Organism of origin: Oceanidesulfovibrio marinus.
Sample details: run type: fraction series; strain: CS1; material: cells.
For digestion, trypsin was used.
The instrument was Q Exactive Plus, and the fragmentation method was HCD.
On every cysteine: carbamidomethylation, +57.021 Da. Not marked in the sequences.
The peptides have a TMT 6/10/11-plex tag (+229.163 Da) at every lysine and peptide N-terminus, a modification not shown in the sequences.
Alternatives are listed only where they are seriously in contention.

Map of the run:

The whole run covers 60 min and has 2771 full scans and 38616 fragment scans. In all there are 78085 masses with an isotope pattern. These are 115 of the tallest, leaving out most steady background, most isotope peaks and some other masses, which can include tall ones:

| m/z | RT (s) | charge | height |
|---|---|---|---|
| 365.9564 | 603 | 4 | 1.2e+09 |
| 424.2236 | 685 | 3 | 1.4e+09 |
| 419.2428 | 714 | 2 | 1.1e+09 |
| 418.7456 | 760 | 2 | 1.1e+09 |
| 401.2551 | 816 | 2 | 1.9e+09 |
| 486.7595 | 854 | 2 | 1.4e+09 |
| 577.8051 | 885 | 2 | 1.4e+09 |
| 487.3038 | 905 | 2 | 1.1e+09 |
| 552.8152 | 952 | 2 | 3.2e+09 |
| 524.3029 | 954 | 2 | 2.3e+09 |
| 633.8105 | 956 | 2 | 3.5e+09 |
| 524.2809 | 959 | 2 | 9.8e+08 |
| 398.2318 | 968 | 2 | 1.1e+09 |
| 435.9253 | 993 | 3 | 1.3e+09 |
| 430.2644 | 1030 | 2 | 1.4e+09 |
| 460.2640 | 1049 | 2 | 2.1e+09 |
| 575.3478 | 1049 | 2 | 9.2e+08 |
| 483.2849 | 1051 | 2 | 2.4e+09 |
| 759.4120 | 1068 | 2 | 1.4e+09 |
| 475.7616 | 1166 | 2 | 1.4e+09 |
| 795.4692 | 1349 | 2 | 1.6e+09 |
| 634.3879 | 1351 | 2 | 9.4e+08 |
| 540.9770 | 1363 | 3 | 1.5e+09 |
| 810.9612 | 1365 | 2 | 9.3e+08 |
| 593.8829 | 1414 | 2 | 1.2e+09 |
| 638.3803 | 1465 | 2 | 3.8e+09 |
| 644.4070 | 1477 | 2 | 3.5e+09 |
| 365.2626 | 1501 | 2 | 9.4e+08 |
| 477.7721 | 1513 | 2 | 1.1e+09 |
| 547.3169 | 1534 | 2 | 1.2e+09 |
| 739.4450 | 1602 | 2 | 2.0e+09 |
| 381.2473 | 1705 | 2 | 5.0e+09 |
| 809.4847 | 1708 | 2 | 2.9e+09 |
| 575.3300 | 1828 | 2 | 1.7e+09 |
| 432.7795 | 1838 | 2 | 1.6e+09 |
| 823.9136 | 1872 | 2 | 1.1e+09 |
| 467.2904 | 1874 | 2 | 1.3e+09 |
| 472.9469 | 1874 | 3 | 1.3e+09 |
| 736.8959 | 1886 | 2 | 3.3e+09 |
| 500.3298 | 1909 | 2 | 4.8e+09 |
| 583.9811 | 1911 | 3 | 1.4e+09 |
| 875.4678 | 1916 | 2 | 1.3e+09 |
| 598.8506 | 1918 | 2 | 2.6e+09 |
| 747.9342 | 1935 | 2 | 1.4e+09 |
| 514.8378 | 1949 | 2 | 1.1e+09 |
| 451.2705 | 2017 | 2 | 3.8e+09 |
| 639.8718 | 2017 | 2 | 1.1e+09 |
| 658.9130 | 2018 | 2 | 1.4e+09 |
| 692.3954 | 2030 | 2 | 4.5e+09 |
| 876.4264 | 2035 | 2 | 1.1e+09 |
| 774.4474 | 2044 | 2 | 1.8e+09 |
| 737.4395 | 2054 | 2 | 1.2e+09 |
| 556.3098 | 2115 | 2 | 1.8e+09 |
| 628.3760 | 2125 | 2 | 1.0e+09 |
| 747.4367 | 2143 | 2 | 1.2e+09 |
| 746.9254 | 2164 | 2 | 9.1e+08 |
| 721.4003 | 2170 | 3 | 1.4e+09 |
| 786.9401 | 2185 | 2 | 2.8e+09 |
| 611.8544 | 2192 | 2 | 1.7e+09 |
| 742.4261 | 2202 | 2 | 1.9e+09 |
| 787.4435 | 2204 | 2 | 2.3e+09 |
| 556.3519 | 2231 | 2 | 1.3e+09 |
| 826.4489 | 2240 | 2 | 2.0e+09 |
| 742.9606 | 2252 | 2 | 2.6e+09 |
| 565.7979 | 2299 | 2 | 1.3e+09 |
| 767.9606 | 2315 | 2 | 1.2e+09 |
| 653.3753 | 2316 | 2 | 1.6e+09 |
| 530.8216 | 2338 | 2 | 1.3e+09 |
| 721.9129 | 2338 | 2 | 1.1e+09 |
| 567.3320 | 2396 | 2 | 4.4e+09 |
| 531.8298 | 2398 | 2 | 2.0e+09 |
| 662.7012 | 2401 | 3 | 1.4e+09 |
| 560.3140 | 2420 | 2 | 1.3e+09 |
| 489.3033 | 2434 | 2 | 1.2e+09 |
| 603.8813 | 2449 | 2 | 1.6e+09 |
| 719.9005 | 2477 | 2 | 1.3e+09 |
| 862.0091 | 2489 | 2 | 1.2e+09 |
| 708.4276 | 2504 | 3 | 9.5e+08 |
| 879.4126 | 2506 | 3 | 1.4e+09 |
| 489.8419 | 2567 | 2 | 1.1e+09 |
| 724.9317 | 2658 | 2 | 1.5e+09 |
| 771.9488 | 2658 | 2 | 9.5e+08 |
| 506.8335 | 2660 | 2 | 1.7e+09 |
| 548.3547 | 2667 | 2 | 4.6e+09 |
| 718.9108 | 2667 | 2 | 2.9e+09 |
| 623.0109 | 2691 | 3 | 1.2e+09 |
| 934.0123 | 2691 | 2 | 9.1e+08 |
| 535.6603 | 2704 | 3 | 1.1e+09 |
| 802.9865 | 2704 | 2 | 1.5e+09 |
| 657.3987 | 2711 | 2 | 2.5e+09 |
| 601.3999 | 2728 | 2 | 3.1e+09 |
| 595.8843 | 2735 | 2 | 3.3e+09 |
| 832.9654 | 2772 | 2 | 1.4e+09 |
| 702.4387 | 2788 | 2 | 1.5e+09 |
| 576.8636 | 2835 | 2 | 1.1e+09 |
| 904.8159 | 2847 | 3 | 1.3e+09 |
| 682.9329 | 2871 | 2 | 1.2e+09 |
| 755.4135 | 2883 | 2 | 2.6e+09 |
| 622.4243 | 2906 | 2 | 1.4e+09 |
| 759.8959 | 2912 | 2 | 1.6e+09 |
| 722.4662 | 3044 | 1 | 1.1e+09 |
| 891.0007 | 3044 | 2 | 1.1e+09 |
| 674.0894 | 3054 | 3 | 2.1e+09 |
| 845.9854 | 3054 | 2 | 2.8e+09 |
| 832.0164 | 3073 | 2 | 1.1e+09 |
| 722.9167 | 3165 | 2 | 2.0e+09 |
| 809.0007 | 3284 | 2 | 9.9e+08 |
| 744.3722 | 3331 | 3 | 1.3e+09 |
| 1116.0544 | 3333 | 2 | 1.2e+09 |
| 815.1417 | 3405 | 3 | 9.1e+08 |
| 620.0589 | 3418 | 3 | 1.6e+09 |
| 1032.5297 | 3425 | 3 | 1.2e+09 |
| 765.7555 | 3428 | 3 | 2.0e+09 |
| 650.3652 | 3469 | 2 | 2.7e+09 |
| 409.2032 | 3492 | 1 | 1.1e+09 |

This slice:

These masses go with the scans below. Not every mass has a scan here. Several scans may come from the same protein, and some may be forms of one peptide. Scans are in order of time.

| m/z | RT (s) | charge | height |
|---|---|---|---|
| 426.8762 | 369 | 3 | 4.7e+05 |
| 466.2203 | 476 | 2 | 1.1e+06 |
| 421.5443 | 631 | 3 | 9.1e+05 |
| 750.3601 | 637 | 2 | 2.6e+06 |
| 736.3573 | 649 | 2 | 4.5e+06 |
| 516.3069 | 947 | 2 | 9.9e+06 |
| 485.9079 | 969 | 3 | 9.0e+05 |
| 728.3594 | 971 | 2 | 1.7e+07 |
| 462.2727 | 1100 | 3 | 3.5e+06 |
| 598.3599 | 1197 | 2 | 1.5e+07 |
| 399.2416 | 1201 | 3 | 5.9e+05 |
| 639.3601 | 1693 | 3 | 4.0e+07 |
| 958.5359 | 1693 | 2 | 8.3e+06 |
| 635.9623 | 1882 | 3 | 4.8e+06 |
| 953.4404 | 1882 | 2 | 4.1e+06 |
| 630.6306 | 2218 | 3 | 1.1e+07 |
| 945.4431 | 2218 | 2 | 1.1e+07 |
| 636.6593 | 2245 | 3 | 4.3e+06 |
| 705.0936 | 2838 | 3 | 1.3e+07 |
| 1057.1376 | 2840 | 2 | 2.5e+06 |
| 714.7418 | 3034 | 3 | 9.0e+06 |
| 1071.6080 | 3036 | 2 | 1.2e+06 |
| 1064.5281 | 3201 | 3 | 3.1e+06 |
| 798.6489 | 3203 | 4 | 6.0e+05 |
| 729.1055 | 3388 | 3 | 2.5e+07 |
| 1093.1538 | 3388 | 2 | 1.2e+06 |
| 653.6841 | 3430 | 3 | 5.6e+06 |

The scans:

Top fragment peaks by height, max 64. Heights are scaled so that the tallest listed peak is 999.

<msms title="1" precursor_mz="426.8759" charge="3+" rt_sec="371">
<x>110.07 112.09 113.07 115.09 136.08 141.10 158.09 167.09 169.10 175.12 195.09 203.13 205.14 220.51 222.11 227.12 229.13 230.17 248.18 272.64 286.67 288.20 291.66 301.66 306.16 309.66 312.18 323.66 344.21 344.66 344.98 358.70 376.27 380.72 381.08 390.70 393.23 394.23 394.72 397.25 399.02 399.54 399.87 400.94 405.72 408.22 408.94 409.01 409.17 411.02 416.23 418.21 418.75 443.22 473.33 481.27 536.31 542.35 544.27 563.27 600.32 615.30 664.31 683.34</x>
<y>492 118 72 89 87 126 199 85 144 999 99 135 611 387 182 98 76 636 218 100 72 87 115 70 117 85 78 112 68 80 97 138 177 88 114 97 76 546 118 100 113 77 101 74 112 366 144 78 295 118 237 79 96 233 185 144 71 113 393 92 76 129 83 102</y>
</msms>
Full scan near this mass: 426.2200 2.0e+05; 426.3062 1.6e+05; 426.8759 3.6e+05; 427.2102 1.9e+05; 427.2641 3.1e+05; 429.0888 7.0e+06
Identified fragments: 175.12 -> y1; 230.17 -> intact tag; 110.07 -> immonium H; 544.27 -> y4; 416.23 -> b2; 443.22 -> y3; 158.09 -> y1-NH3; 222.11 -> y3 2+; 615.30 -> y5; 112.09 -> immonium R-NH3; 306.16 -> y2; 272.64 -> y4 2+; 563.27 -> b3; 664.31 -> b4; 600.32 -> b4-CH4SO
Proposed sequence: EGM(+15.99)TATHMR 99%

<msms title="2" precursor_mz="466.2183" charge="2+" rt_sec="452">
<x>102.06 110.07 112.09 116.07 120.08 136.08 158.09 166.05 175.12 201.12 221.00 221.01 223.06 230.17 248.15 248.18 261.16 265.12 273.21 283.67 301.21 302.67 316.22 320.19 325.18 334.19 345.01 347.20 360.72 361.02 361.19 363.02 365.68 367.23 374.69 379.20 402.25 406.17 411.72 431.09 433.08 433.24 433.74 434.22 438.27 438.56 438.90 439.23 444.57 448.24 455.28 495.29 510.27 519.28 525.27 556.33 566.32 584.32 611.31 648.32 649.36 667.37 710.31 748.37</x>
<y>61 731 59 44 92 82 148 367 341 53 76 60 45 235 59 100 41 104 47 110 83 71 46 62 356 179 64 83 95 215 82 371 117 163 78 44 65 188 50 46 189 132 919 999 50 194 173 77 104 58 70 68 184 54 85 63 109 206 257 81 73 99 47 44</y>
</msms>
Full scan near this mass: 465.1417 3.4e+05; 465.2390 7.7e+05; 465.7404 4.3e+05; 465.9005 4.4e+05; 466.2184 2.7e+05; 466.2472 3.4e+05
Identified fragments: -
Proposed sequence: unidentified
Several fragments fit a peptide of similar m/z: AM(+15.99)AEHTYTAR (3+), giving 175.12 -> y1; 347.20 -> y3; 448.24 -> b2; 510.27 -> y4; 519.28 -> b3; 611.31 -> y5; 648.32 -> b4; 748.37 -> y6

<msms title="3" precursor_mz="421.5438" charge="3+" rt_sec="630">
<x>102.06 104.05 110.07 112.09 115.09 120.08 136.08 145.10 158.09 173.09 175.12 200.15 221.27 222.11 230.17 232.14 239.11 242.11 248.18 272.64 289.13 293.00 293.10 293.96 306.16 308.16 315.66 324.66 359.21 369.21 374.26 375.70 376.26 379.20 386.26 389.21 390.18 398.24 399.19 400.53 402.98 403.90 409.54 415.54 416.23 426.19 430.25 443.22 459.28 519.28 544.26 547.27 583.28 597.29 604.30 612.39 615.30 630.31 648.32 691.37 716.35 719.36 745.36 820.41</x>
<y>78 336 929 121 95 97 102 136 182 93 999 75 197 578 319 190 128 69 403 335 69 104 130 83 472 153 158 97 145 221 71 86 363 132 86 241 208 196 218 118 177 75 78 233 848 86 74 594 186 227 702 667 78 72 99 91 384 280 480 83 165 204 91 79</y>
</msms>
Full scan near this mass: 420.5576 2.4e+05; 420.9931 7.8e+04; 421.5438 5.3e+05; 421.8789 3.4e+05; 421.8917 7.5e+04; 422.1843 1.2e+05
Relative to scan 1, the neutral mass is about 16.00 Da lighter. The peaks in common include that scan's b2, y1, y2, y3, y3 2+, y4, y4 2+ and y5. Moved by the same mass: that scan's b3 to 547.27, b4 to 648.32.
Identified fragments: 175.12 -> y1; 110.07 -> immonium H; 416.23 -> b2; 544.26 -> y4; 547.27 -> b3; 443.22 -> y3; 222.11 -> y3 2+; 648.32 -> b4; 306.16 -> y2; 615.30 -> y5; 104.05 -> immonium M; 272.64 -> y4 2+; 230.17 -> intact tag; 630.31 -> b4-H2O; 415.54 -> precursor-H2O 3+; 519.28 -> a3; 719.36 -> b5; 158.09 -> y1-NH3; 716.35 -> y6; 308.16 -> y5 2+; 359.21 -> b1; 145.10 -> TA-CO internal; 239.11 -> TH internal; 112.09 -> immonium R-NH3; 173.09 -> TA internal; 426.19 -> y3-NH3; 691.37 -> a5; 820.41 -> b6; 102.06 -> immonium E; 597.29 -> y5-H2O; 289.13 -> y2-NH3
Proposed sequence: EGMTATHMR 99%

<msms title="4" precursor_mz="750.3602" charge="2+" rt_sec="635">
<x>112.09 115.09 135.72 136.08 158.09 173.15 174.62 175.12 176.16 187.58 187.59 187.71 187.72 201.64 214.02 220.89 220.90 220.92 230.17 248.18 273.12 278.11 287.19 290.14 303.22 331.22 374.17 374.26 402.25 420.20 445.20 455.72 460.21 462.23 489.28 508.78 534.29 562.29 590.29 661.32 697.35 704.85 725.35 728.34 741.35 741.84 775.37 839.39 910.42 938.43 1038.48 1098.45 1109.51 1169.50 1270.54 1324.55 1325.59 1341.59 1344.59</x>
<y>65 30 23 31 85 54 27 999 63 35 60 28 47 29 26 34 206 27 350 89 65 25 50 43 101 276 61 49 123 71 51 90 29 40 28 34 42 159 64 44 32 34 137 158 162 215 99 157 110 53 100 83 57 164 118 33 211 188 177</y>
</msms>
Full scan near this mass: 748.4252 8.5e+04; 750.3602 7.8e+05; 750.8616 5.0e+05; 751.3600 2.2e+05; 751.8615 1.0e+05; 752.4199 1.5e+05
Identified fragments: 175.12 -> y1; 230.17 -> intact tag; 331.22 -> b1; 741.84 -> precursor-NH3 2+; 1325.59 -> b10; 1169.50 -> y10; 741.35 -> precursor-H2O 2+; 562.29 -> b3; 839.39 -> b5; 725.35 -> b4; 402.25 -> b2; 910.42 -> b6; 303.22 -> a1; 1038.48 -> b7; 775.37 -> y7; 158.09 -> y1-NH3; 1098.45 -> y9; 112.09 -> immonium R-NH3; 273.12 -> y2-NH3; 590.29 -> y5; 374.17 -> y3-NH3; 1109.51 -> b8; 938.43 -> y8; 445.20 -> y4-NH3; 374.26 -> a2; 661.32 -> y6; 290.14 -> y2; 534.29 -> a3; 462.23 -> y4; 697.35 -> a4; 136.08 -> immonium Y; 278.11 -> YN internal
Proposed sequence: TACYNAQATDR 99%

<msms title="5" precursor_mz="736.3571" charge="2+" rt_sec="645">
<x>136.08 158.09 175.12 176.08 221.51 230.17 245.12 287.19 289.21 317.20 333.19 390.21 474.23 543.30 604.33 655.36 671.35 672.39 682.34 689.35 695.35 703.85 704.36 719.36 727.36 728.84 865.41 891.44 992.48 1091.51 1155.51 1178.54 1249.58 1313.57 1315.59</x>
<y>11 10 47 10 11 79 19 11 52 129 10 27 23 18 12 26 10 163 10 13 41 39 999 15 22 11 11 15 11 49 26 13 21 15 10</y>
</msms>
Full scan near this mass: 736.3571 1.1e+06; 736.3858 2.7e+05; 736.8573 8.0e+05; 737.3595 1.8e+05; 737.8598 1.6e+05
Identified fragments: 704.36 -> precursor-CH4SO 2+; 317.20 -> b1; 230.17 -> intact tag; 289.21 -> a1; 1091.51 -> y10-CH4SO; 175.12 -> y1; 1155.51 -> y10; 727.36 -> precursor-H2O 2+; 245.12 -> y2-NH3; 543.30 -> b3; 891.44 -> b6; 865.41 -> y8-CH4SO; 992.48 -> b7; 136.08 -> immonium Y; 333.19 -> y3; 671.35 -> b4; 158.09 -> y1-NH3
Proposed sequence: SPEQGYTM(+15.99)ASR 99%

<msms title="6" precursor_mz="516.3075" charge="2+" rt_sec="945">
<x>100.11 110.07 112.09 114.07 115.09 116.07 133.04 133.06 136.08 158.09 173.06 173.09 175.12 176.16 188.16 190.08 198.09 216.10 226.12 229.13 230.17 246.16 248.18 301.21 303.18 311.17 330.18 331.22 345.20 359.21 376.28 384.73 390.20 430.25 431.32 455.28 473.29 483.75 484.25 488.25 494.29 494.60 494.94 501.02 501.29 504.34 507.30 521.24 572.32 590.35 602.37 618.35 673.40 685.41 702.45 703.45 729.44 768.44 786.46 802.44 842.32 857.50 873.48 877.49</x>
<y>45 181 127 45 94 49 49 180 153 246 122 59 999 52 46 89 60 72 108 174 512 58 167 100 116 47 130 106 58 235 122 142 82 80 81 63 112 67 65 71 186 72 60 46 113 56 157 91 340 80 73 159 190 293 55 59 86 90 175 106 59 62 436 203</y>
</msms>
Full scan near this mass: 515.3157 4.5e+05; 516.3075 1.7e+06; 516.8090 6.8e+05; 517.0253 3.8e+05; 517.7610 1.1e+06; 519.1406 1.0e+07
Identified fragments: 175.12 -> y1; 230.17 -> intact tag; 572.32 -> b4; 685.41 -> b5; 158.09 -> y1-NH3; 359.21 -> b1; 673.40 -> y7; 786.46 -> b6; 229.13 -> y2-NH3; 507.30 -> precursor-H2O 2+; 330.18 -> y3-NH3; 112.09 -> immonium R-NH3; 501.29 -> b3; 473.29 -> a3; 331.22 -> a1; 768.44 -> b6-H2O; 430.25 -> b2; 602.37 -> y6; 857.50 -> b7; 173.09 -> TA internal; 246.16 -> y2
Proposed sequence: EAAALTAR 99%

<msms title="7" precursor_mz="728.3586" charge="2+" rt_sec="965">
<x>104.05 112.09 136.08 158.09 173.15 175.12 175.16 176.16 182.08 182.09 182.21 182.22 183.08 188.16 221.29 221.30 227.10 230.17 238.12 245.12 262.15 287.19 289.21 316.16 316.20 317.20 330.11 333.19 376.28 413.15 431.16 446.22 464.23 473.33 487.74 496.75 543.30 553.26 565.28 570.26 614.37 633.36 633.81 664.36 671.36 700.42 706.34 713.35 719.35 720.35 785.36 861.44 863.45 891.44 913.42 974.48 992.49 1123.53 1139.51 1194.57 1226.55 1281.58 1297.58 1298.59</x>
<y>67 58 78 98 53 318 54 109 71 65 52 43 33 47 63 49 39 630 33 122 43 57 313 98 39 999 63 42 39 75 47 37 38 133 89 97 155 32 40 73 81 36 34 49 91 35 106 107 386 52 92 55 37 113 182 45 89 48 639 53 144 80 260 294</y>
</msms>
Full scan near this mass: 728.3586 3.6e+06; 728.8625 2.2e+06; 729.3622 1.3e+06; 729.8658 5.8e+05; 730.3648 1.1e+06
Against scan 5, this peptide measures about 16.00 Da lighter. Shared peaks include scan 5's b1, b3, b4, b6, b7, y1 and y3. Shifted by that mass: that scan's y10 to 1139.51.
Identified fragments: 317.20 -> b1; 1139.51 -> y10; 230.17 -> intact tag; 719.35 -> precursor-H2O 2+; 175.12 -> y1; 289.21 -> a1; 913.42 -> y8; 543.30 -> b3; 245.12 -> y2-NH3; 891.44 -> b6; 158.09 -> y1-NH3; 316.16 -> y3-NH3; 785.36 -> y7; 671.36 -> b4; 992.49 -> b7; 136.08 -> immonium Y; 570.26 -> y10 2+; 104.05 -> immonium M; 112.09 -> immonium R-NH3; 1194.57 -> b9; 1123.53 -> b8; 974.48 -> b7-H2O; 262.15 -> y2; 333.19 -> y3; 565.28 -> y5; 227.10 -> PE internal; 464.23 -> y4; 863.45 -> a6
Proposed sequence: SPEQGYTMASR 99%

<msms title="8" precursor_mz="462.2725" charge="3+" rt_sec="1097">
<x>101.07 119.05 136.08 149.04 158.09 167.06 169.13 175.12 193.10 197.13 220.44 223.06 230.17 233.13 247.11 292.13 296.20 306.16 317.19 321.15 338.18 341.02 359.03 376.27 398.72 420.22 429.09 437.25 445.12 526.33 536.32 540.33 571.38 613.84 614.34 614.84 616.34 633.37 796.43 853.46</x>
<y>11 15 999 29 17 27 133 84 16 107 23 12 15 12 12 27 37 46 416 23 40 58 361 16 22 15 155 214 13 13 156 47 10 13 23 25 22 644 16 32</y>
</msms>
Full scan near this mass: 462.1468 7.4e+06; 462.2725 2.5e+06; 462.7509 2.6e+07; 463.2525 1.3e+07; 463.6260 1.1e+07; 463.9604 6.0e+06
Identified fragments: 136.08 -> immonium Y; 175.12 -> y1; 540.33 -> b5 2+; 306.16 -> y2; 158.09 -> y1-NH3; 230.17 -> intact tag
Proposed sequence: KVYTEMR 85%

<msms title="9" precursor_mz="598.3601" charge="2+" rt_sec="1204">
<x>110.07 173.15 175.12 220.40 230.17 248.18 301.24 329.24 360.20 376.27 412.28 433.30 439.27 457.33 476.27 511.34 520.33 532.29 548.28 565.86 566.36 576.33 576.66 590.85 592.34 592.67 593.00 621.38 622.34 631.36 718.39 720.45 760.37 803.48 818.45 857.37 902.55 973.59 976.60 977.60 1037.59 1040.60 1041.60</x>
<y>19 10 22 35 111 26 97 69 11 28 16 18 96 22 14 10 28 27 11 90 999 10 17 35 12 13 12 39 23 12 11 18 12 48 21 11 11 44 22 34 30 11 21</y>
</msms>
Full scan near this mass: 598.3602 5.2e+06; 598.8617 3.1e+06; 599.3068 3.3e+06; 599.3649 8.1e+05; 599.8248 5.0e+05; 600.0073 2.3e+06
Identified fragments: 566.36 -> precursor-CH4SO 2+; 230.17 -> intact tag; 301.24 -> a1; 329.24 -> b1; 803.48 -> y6-CH4SO; 621.38 -> y4; 376.27 -> y1; 520.33 -> y3; 720.45 -> y5; 433.30 -> y2; 412.28 -> b2-CH4SO; 476.27 -> b2; 511.34 -> b3-CH4SO
Proposed sequence: VM(+15.99)VTSGK 90%

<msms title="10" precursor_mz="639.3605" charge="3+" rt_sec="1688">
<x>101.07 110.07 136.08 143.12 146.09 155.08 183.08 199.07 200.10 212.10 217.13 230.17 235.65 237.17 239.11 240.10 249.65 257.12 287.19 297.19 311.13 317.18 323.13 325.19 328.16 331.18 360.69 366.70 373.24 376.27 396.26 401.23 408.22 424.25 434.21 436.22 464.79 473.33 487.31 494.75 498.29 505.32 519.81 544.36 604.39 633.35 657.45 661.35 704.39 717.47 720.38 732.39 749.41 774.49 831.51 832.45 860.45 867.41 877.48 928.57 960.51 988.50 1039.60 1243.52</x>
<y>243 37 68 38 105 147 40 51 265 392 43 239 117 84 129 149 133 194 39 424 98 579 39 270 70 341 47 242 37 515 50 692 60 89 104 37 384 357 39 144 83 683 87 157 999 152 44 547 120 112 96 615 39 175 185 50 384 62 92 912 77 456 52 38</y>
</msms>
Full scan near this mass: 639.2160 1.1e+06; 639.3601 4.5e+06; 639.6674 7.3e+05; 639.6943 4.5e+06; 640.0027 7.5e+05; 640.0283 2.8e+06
Identified fragments: 604.39 -> y3; 928.57 -> y7; 401.23 -> b2; 505.32 -> y2; 732.39 -> b5; 661.35 -> b4; 376.27 -> y1; 988.50 -> b7; 212.10 -> NP internal; 464.79 -> y7 2+; 860.45 -> b6; 325.19 -> PGGI internal; 200.10 -> AQ internal; 101.07 -> immonium Q; 230.17 -> intact tag; 257.12 -> QQ internal; 831.51 -> y6; 774.49 -> y5; 633.35 -> precursor-H2O 3+; 155.08 -> PG internal; 704.39 -> a5; 717.47 -> y4; 424.25 -> PGGIV internal; 519.81 -> y8-H2O 2+; 498.29 -> b3; 960.51 -> a7; 328.16 -> AQQ internal; 136.08 -> immonium Y; 1039.60 -> y8-NH3; 832.45 -> a6; 749.41 -> y12-H2O 2+; 287.19 -> b1; 487.31 -> y2-H2O; 373.24 -> a2
Proposed sequence: GNPYAQQPGGIVEK 99%

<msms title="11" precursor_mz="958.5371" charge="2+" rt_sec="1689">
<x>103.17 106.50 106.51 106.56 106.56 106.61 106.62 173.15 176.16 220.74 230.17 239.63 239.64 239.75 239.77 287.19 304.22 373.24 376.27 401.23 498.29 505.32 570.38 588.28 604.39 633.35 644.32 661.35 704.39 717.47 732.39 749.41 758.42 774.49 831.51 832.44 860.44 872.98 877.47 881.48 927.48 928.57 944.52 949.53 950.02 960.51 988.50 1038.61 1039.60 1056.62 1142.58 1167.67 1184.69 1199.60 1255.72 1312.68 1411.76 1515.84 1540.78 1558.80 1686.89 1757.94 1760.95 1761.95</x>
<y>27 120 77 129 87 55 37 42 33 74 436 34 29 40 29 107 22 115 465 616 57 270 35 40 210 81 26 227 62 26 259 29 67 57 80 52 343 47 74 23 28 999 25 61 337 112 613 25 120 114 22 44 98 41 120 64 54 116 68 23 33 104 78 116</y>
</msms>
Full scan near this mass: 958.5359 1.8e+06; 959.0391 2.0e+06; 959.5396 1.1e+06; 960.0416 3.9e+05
The same neutral mass as scan 10, at another charge and at about the same time. Recurring here: that scan's b7, y1, y2, y3, y4, y5, y6 and y7.
Identified fragments: 928.57 -> y7; 401.23 -> b2; 988.50 -> b7; 376.27 -> y1; 230.17 -> intact tag; 860.44 -> b6; 950.02 -> precursor-NH3 2+; 505.32 -> y2; 732.39 -> b5; 661.35 -> b4; 604.39 -> y3; 1039.60 -> y8-NH3; 1255.72 -> y10; 1515.84 -> y12; 373.24 -> a2; 1056.62 -> y8; 960.51 -> a7; 287.19 -> b1; 1184.69 -> y9; 633.35 -> a4; 831.51 -> y6; 1540.78 -> b13; 758.42 -> y12 2+; 1312.68 -> b11; 704.39 -> a5; 949.53 -> precursor-H2O 2+; 774.49 -> y5; 498.29 -> b3; 1411.76 -> b12; 1167.67 -> y9-NH3; 1199.60 -> b10; 588.28 -> PYAQQ internal; 749.41 -> y12-H2O 2+; 717.47 -> y4; 644.32 -> b4-NH3; 1038.61 -> y8-H2O; 1142.58 -> b9
Proposed sequence: GNPYAQQPGGIVEK 99%

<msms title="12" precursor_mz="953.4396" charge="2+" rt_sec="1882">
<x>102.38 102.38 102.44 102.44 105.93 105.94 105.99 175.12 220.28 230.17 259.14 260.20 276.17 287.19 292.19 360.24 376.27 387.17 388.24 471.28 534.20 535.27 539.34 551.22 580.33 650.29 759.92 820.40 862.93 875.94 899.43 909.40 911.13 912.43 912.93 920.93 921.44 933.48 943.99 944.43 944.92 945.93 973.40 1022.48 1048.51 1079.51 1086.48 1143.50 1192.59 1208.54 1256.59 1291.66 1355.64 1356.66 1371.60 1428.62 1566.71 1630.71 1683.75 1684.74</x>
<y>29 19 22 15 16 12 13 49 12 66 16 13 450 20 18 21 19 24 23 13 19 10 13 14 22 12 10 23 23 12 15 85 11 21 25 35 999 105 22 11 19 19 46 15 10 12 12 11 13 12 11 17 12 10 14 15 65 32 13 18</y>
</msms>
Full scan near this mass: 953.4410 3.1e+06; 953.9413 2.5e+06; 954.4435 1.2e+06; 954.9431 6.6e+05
Identified fragments: 921.44 -> precursor-CH4SO 2+; 276.17 -> y2; 933.48 -> y8; 909.40 -> b6-CH4SO; 230.17 -> intact tag; 1566.71 -> b12-CH4SO; 175.12 -> y1; 973.40 -> b6; 1630.71 -> b12; 820.40 -> y7; 388.24 -> b2; 360.24 -> a2; 287.19 -> b1; 534.20 -> y4-NH3; 944.92 -> precursor-NH3 2+; 1291.66 -> b10-CH4SO; 259.14 -> y2-NH3; 1022.48 -> b7-CH4SO; 551.22 -> y4; 1371.60 -> y11; 471.28 -> b3-CH4SO; 650.29 -> y5; 1086.48 -> b7; 1208.54 -> y10; 1256.59 -> b9; 1143.50 -> b8; 944.43 -> precursor-H2O 2+; 1048.51 -> y9; 535.27 -> b3
Proposed sequence: GTM(+15.99)YCDIGLVCDTR 99%

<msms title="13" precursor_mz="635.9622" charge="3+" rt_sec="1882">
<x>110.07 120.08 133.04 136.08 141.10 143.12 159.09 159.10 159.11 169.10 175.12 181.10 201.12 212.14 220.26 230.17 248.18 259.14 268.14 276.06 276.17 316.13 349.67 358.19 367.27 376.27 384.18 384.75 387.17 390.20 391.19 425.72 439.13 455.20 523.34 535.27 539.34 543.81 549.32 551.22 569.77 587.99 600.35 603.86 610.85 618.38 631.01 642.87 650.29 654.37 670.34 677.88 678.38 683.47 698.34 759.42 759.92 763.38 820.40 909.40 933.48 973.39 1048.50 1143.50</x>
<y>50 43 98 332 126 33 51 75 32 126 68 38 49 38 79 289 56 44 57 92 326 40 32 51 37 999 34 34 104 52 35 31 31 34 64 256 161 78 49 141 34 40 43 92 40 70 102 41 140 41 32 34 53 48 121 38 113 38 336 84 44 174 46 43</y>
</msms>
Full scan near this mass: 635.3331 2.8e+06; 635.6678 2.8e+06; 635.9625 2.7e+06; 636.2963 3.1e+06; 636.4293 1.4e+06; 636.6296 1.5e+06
Same neutral mass as scan 12, at another charge and at about the same time. Recurring here: scan 12's b8, y1, y2, y4, y5, y7, y8 and y9.
Identified fragments: 820.40 -> y7; 136.08 -> immonium Y; 276.17 -> y2; 230.17 -> intact tag; 535.27 -> b3; 973.39 -> b6; 551.22 -> y4; 650.29 -> y5; 698.34 -> b4; 133.04 -> immonium C(cam); 909.40 -> b6-CH4SO; 175.12 -> y1; 1048.50 -> y9; 259.14 -> y2-NH3; 933.48 -> y8; 1143.50 -> b8; 763.38 -> y6; 391.19 -> y3; 670.34 -> a4; 439.13 -> YCD internal
Proposed sequence: GTM(+15.99)YCDIGLVCDTR 99%

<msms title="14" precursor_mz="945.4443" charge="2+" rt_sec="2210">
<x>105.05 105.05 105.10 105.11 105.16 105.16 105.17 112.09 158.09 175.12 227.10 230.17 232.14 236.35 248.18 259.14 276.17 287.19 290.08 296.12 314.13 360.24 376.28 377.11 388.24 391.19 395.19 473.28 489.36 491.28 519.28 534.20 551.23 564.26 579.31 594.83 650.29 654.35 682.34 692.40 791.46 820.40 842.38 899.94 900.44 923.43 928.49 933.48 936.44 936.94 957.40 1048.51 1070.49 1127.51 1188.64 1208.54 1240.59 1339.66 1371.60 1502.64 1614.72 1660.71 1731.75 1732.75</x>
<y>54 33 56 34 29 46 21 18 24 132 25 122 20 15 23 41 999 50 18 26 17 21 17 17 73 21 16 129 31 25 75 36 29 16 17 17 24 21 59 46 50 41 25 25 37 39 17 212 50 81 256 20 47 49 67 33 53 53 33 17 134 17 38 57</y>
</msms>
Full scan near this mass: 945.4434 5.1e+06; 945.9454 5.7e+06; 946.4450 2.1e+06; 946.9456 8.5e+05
Relative to scan 12, the neutral mass is about 15.99 Da lighter. Recurring here: that scan's y2, y4, y5, y7, y8, y9, y10 and y11. Moved by the same mass: that scan's b3 to 519.28, b6 to 957.40, b7 to 1070.49, b8 to 1127.51, b9 to 1240.59.
Identified fragments: 276.17 -> y2; 957.40 -> b6; 933.48 -> y8; 1614.72 -> b12; 175.12 -> y1; 230.17 -> intact tag; 936.94 -> precursor-NH3 2+; 519.28 -> b3; 388.24 -> b2; 682.34 -> b4; 1339.66 -> b10; 1240.59 -> b9; 936.44 -> precursor-H2O 2+; 287.19 -> b1; 1127.51 -> b8; 1070.49 -> b7; 259.14 -> y2-NH3; 820.40 -> y7; 534.20 -> y4-NH3; 1371.60 -> y11; 1208.54 -> y10; 551.23 -> y4; 491.28 -> a3; 842.38 -> b5; 650.29 -> y5; 158.09 -> y1-NH3; 391.19 -> y3; 654.35 -> a4; 360.24 -> a2; 1048.51 -> y9; 112.09 -> immonium R-NH3; 1502.64 -> y12; 377.11 -> CDT internal
Proposed sequence: GTMYCDIGLVCDTR 99%

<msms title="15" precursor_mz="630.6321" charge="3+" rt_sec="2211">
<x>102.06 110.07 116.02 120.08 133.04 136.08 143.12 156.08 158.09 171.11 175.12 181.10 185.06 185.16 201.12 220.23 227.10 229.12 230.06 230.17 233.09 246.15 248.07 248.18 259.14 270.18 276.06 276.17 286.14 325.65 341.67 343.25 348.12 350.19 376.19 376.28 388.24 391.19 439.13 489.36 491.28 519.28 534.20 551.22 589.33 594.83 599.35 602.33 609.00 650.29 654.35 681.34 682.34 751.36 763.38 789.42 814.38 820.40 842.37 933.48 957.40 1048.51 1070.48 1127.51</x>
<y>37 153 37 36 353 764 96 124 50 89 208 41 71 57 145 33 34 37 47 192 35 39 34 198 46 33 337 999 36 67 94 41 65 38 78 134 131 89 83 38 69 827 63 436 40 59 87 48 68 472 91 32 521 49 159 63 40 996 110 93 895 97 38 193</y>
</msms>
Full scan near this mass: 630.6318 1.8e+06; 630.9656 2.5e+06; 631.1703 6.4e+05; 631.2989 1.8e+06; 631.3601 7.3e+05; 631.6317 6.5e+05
Same neutral mass as scan 14, at another charge and at about the same time. Recurring here: that scan's y1, y2, y3, y4, y5, y7, y8 and y9.
Identified fragments: 276.17 -> y2; 820.40 -> y7; 957.40 -> b6; 519.28 -> b3; 136.08 -> immonium Y; 682.34 -> b4; 650.29 -> y5; 551.22 -> y4; 133.04 -> immonium C(cam); 276.06 -> CD internal; 175.12 -> y1; 1127.51 -> b8; 230.17 -> intact tag; 763.38 -> y6; 201.12 -> DI-CO internal; 388.24 -> b2; 842.37 -> b5; 1048.51 -> y9; 143.12 -> IG-CO internal; 933.48 -> y8; 654.35 -> a4; 391.19 -> y3; 171.11 -> IG internal; 439.13 -> YCD internal; 491.28 -> a3; 325.65 -> y5 2+; 534.20 -> y4-NH3; 158.09 -> y1-NH3; 259.14 -> y2-NH3; 814.38 -> a5; 1070.48 -> b7; 229.12 -> DI internal; 286.14 -> DIG internal; 248.07 -> CD-CO internal; 270.18 -> GLV internal
Proposed sequence: GTMYCDIGLVCDTR 99%

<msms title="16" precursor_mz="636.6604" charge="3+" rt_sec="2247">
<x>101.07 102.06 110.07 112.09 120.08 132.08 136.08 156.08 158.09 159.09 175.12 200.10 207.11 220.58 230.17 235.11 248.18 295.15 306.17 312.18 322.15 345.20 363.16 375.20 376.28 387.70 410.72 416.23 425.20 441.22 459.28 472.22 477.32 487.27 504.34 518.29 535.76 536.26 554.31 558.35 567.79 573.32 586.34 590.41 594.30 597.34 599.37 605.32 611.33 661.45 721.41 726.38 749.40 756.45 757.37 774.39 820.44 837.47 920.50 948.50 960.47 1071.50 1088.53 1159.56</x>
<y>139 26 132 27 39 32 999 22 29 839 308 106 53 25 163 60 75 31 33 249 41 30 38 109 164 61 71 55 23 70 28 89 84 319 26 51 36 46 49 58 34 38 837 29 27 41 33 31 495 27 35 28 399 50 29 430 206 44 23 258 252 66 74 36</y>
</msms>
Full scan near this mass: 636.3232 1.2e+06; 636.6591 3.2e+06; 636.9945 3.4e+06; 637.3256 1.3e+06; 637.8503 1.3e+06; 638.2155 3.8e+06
Identified fragments: 136.08 -> immonium Y; 159.09 -> immonium W; 586.34 -> b4; 611.33 -> y5; 774.39 -> y6; 749.40 -> b5; 487.27 -> b3; 175.12 -> y1; 948.50 -> b7; 960.47 -> y7; 312.18 -> y2; 820.44 -> b6; 230.17 -> intact tag; 101.07 -> immonium Q; 110.07 -> immonium H; 200.10 -> AQ internal; 472.22 -> y7-NH3 2+; 1088.53 -> y8; 441.22 -> y3; 1071.50 -> y8-NH3; 387.70 -> y6 2+; 235.11 -> YA internal; 558.35 -> a4; 416.23 -> b2; 207.11 -> YA-CO internal; 554.31 -> y4; 536.26 -> y8-NH3 2+; 363.16 -> YAQ internal; 535.76 -> y8-H2O 2+; 1159.56 -> y9; 721.41 -> a5; 306.17 -> y5 2+; 295.15 -> y2-NH3; 345.20 -> b1; 158.09 -> y1-NH3; 757.37 -> y6-NH3; 459.28 -> a3; 112.09 -> immonium R-NH3; 594.30 -> y5-NH3; 102.06 -> immonium E; 920.50 -> a7
Proposed sequence: DAAVYAQWYGLEHR 99%

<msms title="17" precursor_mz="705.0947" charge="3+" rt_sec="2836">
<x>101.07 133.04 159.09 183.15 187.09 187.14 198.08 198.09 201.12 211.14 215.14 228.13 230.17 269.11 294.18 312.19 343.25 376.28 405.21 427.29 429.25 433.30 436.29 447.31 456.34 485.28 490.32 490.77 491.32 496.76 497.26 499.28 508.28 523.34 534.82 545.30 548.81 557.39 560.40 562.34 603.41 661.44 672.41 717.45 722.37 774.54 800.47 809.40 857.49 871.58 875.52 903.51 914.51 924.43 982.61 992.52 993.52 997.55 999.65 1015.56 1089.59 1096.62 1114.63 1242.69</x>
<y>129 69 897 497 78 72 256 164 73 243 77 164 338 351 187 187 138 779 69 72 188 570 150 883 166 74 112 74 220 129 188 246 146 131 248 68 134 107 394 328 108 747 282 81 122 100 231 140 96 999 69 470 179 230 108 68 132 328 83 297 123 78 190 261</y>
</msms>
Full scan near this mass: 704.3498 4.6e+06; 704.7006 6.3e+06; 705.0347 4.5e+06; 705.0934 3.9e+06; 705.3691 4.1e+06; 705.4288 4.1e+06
Identified fragments: 871.58 -> y6; 447.31 -> y2; 376.28 -> y1; 661.44 -> y4; 183.15 -> PI-CO internal; 560.40 -> y3; 230.17 -> intact tag; 997.55 -> b8-H2O; 1015.56 -> b8; 672.41 -> b4; 1242.69 -> b10; 211.14 -> PI internal; 800.47 -> b5; 491.32 -> y7-H2O 2+; 1114.63 -> b9; 294.18 -> PIT-H2O internal; 312.19 -> PIT internal; 914.51 -> b7; 456.34 -> b2; 228.13 -> VQ internal; 436.29 -> y6 2+; 343.25 -> b1; 101.07 -> immonium Q; 982.61 -> y7-NH3; 557.39 -> b3; 857.49 -> b6; 999.65 -> y7; 1096.62 -> b9-H2O; 215.14 -> LT internal; 201.12 -> TV internal; 427.29 -> y6-H2O 2+; 187.14 -> LT-CO internal
Proposed sequence: LLTDQGGTVQPITLAK 99%
Likely interfering peptide: LFINGEWVDSCEGK (3+), giving 433.30 -> y2; 490.32 -> b2; 562.34 -> y3; 603.41 -> b3; 717.45 -> b4; 722.37 -> y4; 809.40 -> y5; 903.51 -> b6; 924.43 -> y6; 1089.59 -> b7

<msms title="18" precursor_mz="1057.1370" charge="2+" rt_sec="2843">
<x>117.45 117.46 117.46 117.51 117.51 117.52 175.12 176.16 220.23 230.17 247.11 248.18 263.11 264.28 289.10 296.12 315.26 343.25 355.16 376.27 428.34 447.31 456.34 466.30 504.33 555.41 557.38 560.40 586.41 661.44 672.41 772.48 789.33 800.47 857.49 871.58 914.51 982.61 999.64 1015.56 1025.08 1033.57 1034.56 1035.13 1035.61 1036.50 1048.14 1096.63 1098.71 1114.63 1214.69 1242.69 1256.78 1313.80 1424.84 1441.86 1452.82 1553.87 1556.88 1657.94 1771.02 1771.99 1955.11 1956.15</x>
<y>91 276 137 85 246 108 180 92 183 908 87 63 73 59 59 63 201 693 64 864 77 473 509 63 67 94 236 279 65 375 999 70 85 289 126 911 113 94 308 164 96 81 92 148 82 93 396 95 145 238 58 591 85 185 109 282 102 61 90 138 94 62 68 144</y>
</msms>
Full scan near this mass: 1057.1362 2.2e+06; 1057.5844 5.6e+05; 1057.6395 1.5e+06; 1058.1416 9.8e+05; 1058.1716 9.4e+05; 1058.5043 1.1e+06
Same neutral mass as scan 17, in a different charge state and at about the same time. Recurring here: scan 17's b9, b10, y1, y2, y3, y4, y6 and y7.
Identified fragments: 672.41 -> b4; 871.58 -> y6; 230.17 -> intact tag; 376.27 -> y1; 343.25 -> b1; 1242.69 -> b10; 456.34 -> b2; 447.31 -> y2; 661.44 -> y4; 999.64 -> y7; 800.47 -> b5; 1441.86 -> y12; 560.40 -> y3; 1114.63 -> b9; 557.38 -> b3; 315.26 -> a1; 1313.80 -> y11; 1015.56 -> b8; 1098.71 -> y8; 1657.94 -> y14; 857.49 -> b6; 914.51 -> b7; 1424.84 -> y12-NH3; 1452.82 -> b12; 1096.63 -> b9-H2O; 1771.02 -> y15; 982.61 -> y7-NH3; 1556.88 -> y13; 1256.78 -> y10; 428.34 -> a2; 772.48 -> a5; 1553.87 -> b13; 1214.69 -> a10
Proposed sequence: LLTDQGGTVQPITLAK 99%

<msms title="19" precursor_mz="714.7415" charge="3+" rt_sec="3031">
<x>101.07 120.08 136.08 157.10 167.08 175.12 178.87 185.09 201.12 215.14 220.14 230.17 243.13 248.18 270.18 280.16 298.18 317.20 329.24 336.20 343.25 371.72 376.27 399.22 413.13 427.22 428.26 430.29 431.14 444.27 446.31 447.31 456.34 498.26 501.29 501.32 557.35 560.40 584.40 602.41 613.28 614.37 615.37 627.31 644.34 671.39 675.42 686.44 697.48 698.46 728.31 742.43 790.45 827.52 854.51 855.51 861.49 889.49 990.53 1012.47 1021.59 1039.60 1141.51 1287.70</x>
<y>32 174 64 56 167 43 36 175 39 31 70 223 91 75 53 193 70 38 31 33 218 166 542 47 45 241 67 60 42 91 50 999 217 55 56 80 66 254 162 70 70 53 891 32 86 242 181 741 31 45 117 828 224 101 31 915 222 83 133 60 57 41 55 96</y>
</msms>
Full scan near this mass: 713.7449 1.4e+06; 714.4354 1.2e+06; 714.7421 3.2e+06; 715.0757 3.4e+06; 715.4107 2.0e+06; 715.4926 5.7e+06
Identified fragments: 447.31 -> y2; 855.51 -> b6; 742.43 -> b5; 376.27 -> y1; 560.40 -> y3; 671.39 -> b4; 427.22 -> PSIE internal; 790.45 -> y5; 230.17 -> intact tag; 861.49 -> y6; 280.16 -> LPS-H2O internal; 675.42 -> y4; 185.09 -> PS internal; 167.08 -> PS-H2O internal; 990.53 -> y7; 827.52 -> a6; 1287.70 -> y10; 243.13 -> IE internal; 444.27 -> b2; 613.28 -> PSIEAD internal; 298.18 -> LPS internal; 557.35 -> b3; 430.29 -> y2-NH3; 1021.59 -> b8-H2O; 157.10 -> PS-CO internal; 498.26 -> PSIEA internal; 431.14 -> EADD internal; 1039.60 -> b8; 201.12 -> SI internal; 215.14 -> IE-CO internal; 329.24 -> b1
Proposed sequence: VDLNALPSIEADDIAK 99%

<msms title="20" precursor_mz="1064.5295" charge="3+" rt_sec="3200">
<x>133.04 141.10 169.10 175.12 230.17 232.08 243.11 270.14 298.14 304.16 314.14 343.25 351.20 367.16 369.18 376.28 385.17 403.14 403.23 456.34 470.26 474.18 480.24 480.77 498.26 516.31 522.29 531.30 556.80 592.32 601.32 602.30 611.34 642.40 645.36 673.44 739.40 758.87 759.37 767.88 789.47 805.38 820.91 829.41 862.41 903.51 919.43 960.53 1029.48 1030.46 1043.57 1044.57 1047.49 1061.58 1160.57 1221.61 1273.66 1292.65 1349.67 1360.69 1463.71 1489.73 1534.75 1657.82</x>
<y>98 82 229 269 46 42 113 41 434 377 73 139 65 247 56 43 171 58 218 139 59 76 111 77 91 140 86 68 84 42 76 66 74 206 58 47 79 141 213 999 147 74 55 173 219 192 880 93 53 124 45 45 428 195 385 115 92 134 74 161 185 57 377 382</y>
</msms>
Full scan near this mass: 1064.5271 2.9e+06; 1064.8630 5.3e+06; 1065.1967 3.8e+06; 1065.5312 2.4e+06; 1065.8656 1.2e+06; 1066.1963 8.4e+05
Identified fragments: 919.43 -> y8; 298.14 -> PAE internal; 1047.49 -> y9; 1160.57 -> y10; 1657.82 -> y15; 304.16 -> y2; 1534.75 -> b13; 175.12 -> y1; 169.10 -> AP internal; 862.41 -> y7; 403.23 -> y3; 642.40 -> b4; 1061.58 -> b8; 903.51 -> b6; 1463.71 -> b12; 829.41 -> y15 2+; 385.17 -> PAES internal; 1360.69 -> y12; 789.47 -> b5; 516.31 -> y4; 343.25 -> b1; 456.34 -> b2; 1292.65 -> b10; 1030.46 -> y9-NH3; 1221.61 -> b9; 243.11 -> AGN internal; 133.04 -> immonium C(cam); 960.53 -> b7; 1273.66 -> y11; 498.26 -> PAESL internal; 141.10 -> AP-CO internal; 1349.67 -> b11; 611.34 -> PAESLL internal; 805.38 -> y6; 314.14 -> AGNA internal; 403.14 -> CAGN internal; 645.36 -> y5; 1489.73 -> y13; 369.18 -> APAE internal; 820.91 -> y15-NH3 2+; 1029.48 -> y9-H2O; 230.17 -> intact tag; 1044.57 -> b8-H2O isotope; 1043.57 -> b8-H2O; 232.08 -> CA internal
Proposed sequence: ILGEFNGTCAGNAPAESLLQGGCELVER 99%

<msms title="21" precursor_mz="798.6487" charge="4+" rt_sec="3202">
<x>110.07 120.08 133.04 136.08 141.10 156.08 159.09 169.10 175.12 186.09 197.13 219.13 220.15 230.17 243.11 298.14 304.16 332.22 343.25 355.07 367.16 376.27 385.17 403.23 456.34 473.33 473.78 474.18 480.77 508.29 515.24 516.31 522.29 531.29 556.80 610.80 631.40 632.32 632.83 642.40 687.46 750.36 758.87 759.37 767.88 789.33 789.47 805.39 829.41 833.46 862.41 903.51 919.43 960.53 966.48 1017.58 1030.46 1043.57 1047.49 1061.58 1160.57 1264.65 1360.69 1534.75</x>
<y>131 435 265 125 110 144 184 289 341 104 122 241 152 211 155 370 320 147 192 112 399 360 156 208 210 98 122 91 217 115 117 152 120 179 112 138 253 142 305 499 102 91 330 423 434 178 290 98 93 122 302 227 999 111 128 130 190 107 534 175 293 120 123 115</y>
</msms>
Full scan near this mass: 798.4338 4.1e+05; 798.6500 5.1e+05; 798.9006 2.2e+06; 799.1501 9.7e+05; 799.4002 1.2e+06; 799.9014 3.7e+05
Same neutral mass as scan 20, in a different charge state and at about the same time. Shared peaks include scan 20's y4, y6, y7, y8, y9, y10, y12 and y15 2+.
Identified fragments: 919.43 -> y8; 1047.49 -> y9; 642.40 -> b4; 120.08 -> immonium F; 298.14 -> PAE internal; 175.12 -> y1; 304.16 -> y2; 862.41 -> y7; 1160.57 -> y10; 789.47 -> b5; 169.10 -> AP internal; 133.04 -> immonium C(cam); 903.51 -> b6; 230.17 -> intact tag; 456.34 -> b2; 403.23 -> y3; 343.25 -> b1; 1030.46 -> y9-NH3; 1061.58 -> b8; 385.17 -> PAES internal; 243.11 -> AGN internal; 516.31 -> y4; 1360.69 -> y12; 515.24 -> y9-H2O 2+; 1534.75 -> b13; 960.53 -> b7; 141.10 -> AP-CO internal; 1043.57 -> b8-H2O; 186.09 -> NA internal; 805.39 -> y6; 829.41 -> y15 2+
Proposed sequence: ILGEFNGTCAGNAPAESLLQGGCELVER 99%

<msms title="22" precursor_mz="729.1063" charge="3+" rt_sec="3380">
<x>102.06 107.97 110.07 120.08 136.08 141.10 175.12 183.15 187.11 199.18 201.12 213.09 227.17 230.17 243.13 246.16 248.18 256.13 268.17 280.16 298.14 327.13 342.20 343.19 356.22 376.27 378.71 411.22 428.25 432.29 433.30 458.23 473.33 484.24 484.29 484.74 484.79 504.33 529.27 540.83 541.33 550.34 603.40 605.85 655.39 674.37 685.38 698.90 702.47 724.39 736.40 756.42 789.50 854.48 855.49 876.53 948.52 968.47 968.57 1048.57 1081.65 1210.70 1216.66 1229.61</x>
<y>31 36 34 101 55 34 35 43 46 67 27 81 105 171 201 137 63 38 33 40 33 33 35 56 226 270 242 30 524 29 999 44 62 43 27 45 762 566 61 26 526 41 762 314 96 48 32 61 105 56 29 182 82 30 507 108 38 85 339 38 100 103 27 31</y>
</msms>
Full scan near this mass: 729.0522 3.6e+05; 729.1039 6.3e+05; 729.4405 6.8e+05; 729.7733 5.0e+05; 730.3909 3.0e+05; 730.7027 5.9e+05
Identified fragments: 433.30 -> y2; 603.40 -> y4; 504.33 -> y3; 855.49 -> b6; 968.57 -> b7; 376.27 -> y1; 356.22 -> LLE internal; 243.13 -> LE internal; 756.42 -> b5; 230.17 -> intact tag; 876.53 -> y7; 227.17 -> LL internal; 702.47 -> y5; 1210.70 -> b9; 1081.65 -> b8; 789.50 -> y6; 199.18 -> LL-CO internal; 187.11 -> VS internal; 342.20 -> LEV internal; 685.38 -> b4; 102.06 -> immonium E
Proposed sequence: QVNNAVLLEVSSVVAGK 99%

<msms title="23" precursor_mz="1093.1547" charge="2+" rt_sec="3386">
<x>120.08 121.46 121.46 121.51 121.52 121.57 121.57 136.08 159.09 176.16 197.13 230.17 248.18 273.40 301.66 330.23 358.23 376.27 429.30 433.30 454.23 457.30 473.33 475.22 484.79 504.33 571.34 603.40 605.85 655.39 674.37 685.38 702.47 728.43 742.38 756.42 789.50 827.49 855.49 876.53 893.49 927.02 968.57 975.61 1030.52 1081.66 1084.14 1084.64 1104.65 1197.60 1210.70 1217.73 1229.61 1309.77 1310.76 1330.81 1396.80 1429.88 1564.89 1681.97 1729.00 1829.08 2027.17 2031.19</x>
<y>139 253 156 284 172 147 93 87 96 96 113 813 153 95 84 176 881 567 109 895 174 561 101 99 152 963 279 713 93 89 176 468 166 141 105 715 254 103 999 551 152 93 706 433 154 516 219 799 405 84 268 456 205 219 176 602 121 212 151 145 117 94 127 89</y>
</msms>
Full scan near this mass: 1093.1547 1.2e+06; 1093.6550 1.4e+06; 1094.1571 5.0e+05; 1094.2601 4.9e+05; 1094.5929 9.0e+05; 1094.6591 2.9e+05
Same neutral mass as scan 22, in a different charge state and at about the same time. The peaks in common include that scan's b9, y1, y2, y3, y4, y5, y6 and y7.
Identified fragments: 855.49 -> b6; 504.33 -> y3; 433.30 -> y2; 358.23 -> b1; 230.17 -> intact tag; 1084.64 -> precursor-NH3 2+; 756.42 -> b5; 603.40 -> y4; 968.57 -> b7; 1330.81 -> y11; 376.27 -> y1; 457.30 -> b2; 876.53 -> y7; 1081.66 -> b8; 685.38 -> b4; 1217.73 -> y10; 975.61 -> y8; 1104.65 -> y9; 571.34 -> b3; 1210.70 -> b9; 789.50 -> y6; 1084.14 -> precursor-H2O 2+; 1309.77 -> b10; 1429.88 -> y12; 330.23 -> a1; 702.47 -> y5; 1564.89 -> b13-H2O; 1681.97 -> b14; 728.43 -> a5; 1396.80 -> b11; 1729.00 -> y15; 429.30 -> a2; 827.49 -> a6
Proposed sequence: QVNNAVLLEVSSVVAGK 99%

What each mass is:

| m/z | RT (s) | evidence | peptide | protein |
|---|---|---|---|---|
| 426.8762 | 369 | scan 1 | EGM(+15.99)TATHMR | Flagellar motor protein MotB (A0A6P1ZF66) |
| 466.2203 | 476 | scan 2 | no label | - |
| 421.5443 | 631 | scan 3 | EGMTATHMR | Flagellar motor protein MotB (A0A6P1ZF66) |
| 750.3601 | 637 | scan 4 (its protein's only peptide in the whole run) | TACYNAQATDR | LTXXQ motif family protein (A0ABX6NJ67) (rests on one peptide) |
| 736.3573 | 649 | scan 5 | SPEQGYTM(+15.99)ASR | BMP family ABC transporter substrate-binding protein (A0ABX6NHT7) |
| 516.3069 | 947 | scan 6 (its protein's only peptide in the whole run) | EAAALTAR | DUF814 domain-containing protein (A0A6P1ZAX1) (rests on one peptide) |
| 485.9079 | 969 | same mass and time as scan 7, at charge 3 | SPEQGYTMASR | BMP family ABC transporter substrate-binding protein (A0ABX6NHT7) |
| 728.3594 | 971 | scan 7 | SPEQGYTMASR | BMP family ABC transporter substrate-binding protein (A0ABX6NHT7) |
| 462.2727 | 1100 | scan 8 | KVYTEMR | Flagellar motor protein MotB (A0A6P1ZF66) |
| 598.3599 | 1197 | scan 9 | VM(+15.99)VTSGK | rplX |
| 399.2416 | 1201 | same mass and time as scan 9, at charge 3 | VM(+15.99)VTSGK | rplX |
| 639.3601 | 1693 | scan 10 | GNPYAQQPGGIVEK | rplX |
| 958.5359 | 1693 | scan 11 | GNPYAQQPGGIVEK | rplX |
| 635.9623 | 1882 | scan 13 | GTM(+15.99)YCDIGLVCDTR | argC |
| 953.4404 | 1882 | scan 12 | GTM(+15.99)YCDIGLVCDTR | argC |
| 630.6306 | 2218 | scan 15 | GTMYCDIGLVCDTR | argC |
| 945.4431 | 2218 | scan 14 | GTMYCDIGLVCDTR | argC |
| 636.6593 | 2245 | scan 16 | DAAVYAQWYGLEHR | argC |
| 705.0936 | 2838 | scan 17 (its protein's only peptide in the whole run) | LLTDQGGTVQPITLAK | ABC-type uncharacterized transport system domain-containing protein (A0ABX6NJS9) (rests on one peptide) |
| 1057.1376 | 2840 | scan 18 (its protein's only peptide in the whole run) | LLTDQGGTVQPITLAK | ABC-type uncharacterized transport system domain-containing protein (A0ABX6NJS9) (rests on one peptide) |
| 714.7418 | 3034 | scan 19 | VDLNALPSIEADDIAK | YcaO domain-containing protein (A0ABX6NDA9) |
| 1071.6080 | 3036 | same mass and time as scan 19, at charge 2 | VDLNALPSIEADDIAK | YcaO domain-containing protein (A0ABX6NDA9) |
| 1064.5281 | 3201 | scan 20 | ILGEFNGTCAGNAPAESLLQGGCELVER | YcaO domain-containing protein (A0ABX6NDA9) |
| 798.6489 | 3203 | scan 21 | ILGEFNGTCAGNAPAESLLQGGCELVER | YcaO domain-containing protein (A0ABX6NDA9) |
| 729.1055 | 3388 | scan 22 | QVNNAVLLEVSSVVAGK | BMP family ABC transporter substrate-binding protein (A0ABX6NHT7) |
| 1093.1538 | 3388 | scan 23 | QVNNAVLLEVSSVVAGK | BMP family ABC transporter substrate-binding protein (A0ABX6NHT7) |
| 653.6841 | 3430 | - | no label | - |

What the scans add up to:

- Scans 1, 3 and 8: 2 peptides of Flagellar motor protein MotB (DQK91_13275, A0A6P1ZF66). These scans cover residues 35-43 and 67-73 of its 216 residues.
- Scans 5, 7, 22 and 23: 2 peptides of BMP family ABC transporter substrate-binding protein (E8L03_10130, A0ABX6NHT7). These scans cover residues 257-267 and 320-336 of its 392 residues.
- Scans 9, 10 and 11: 2 peptides of Large ribosomal subunit protein uL24 (rplX, A0A6P1ZGQ6). These scans cover residues 12-18 and 50-63 of its 107 residues.
- Scans 12, 13, 14, 15 and 16: 2 peptides of N-acetyl-gamma-glutamyl-phosphate reductase (argC, A0A6P1ZKI7). These scans cover residues 110-123 and 294-307 of its 351 residues.
- Scans 19, 20 and 21: 2 peptides of YcaO domain-containing protein (E8L03_06430, A0ABX6NDA9). These scans cover residues 177-204 and 331-346 of its 580 residues.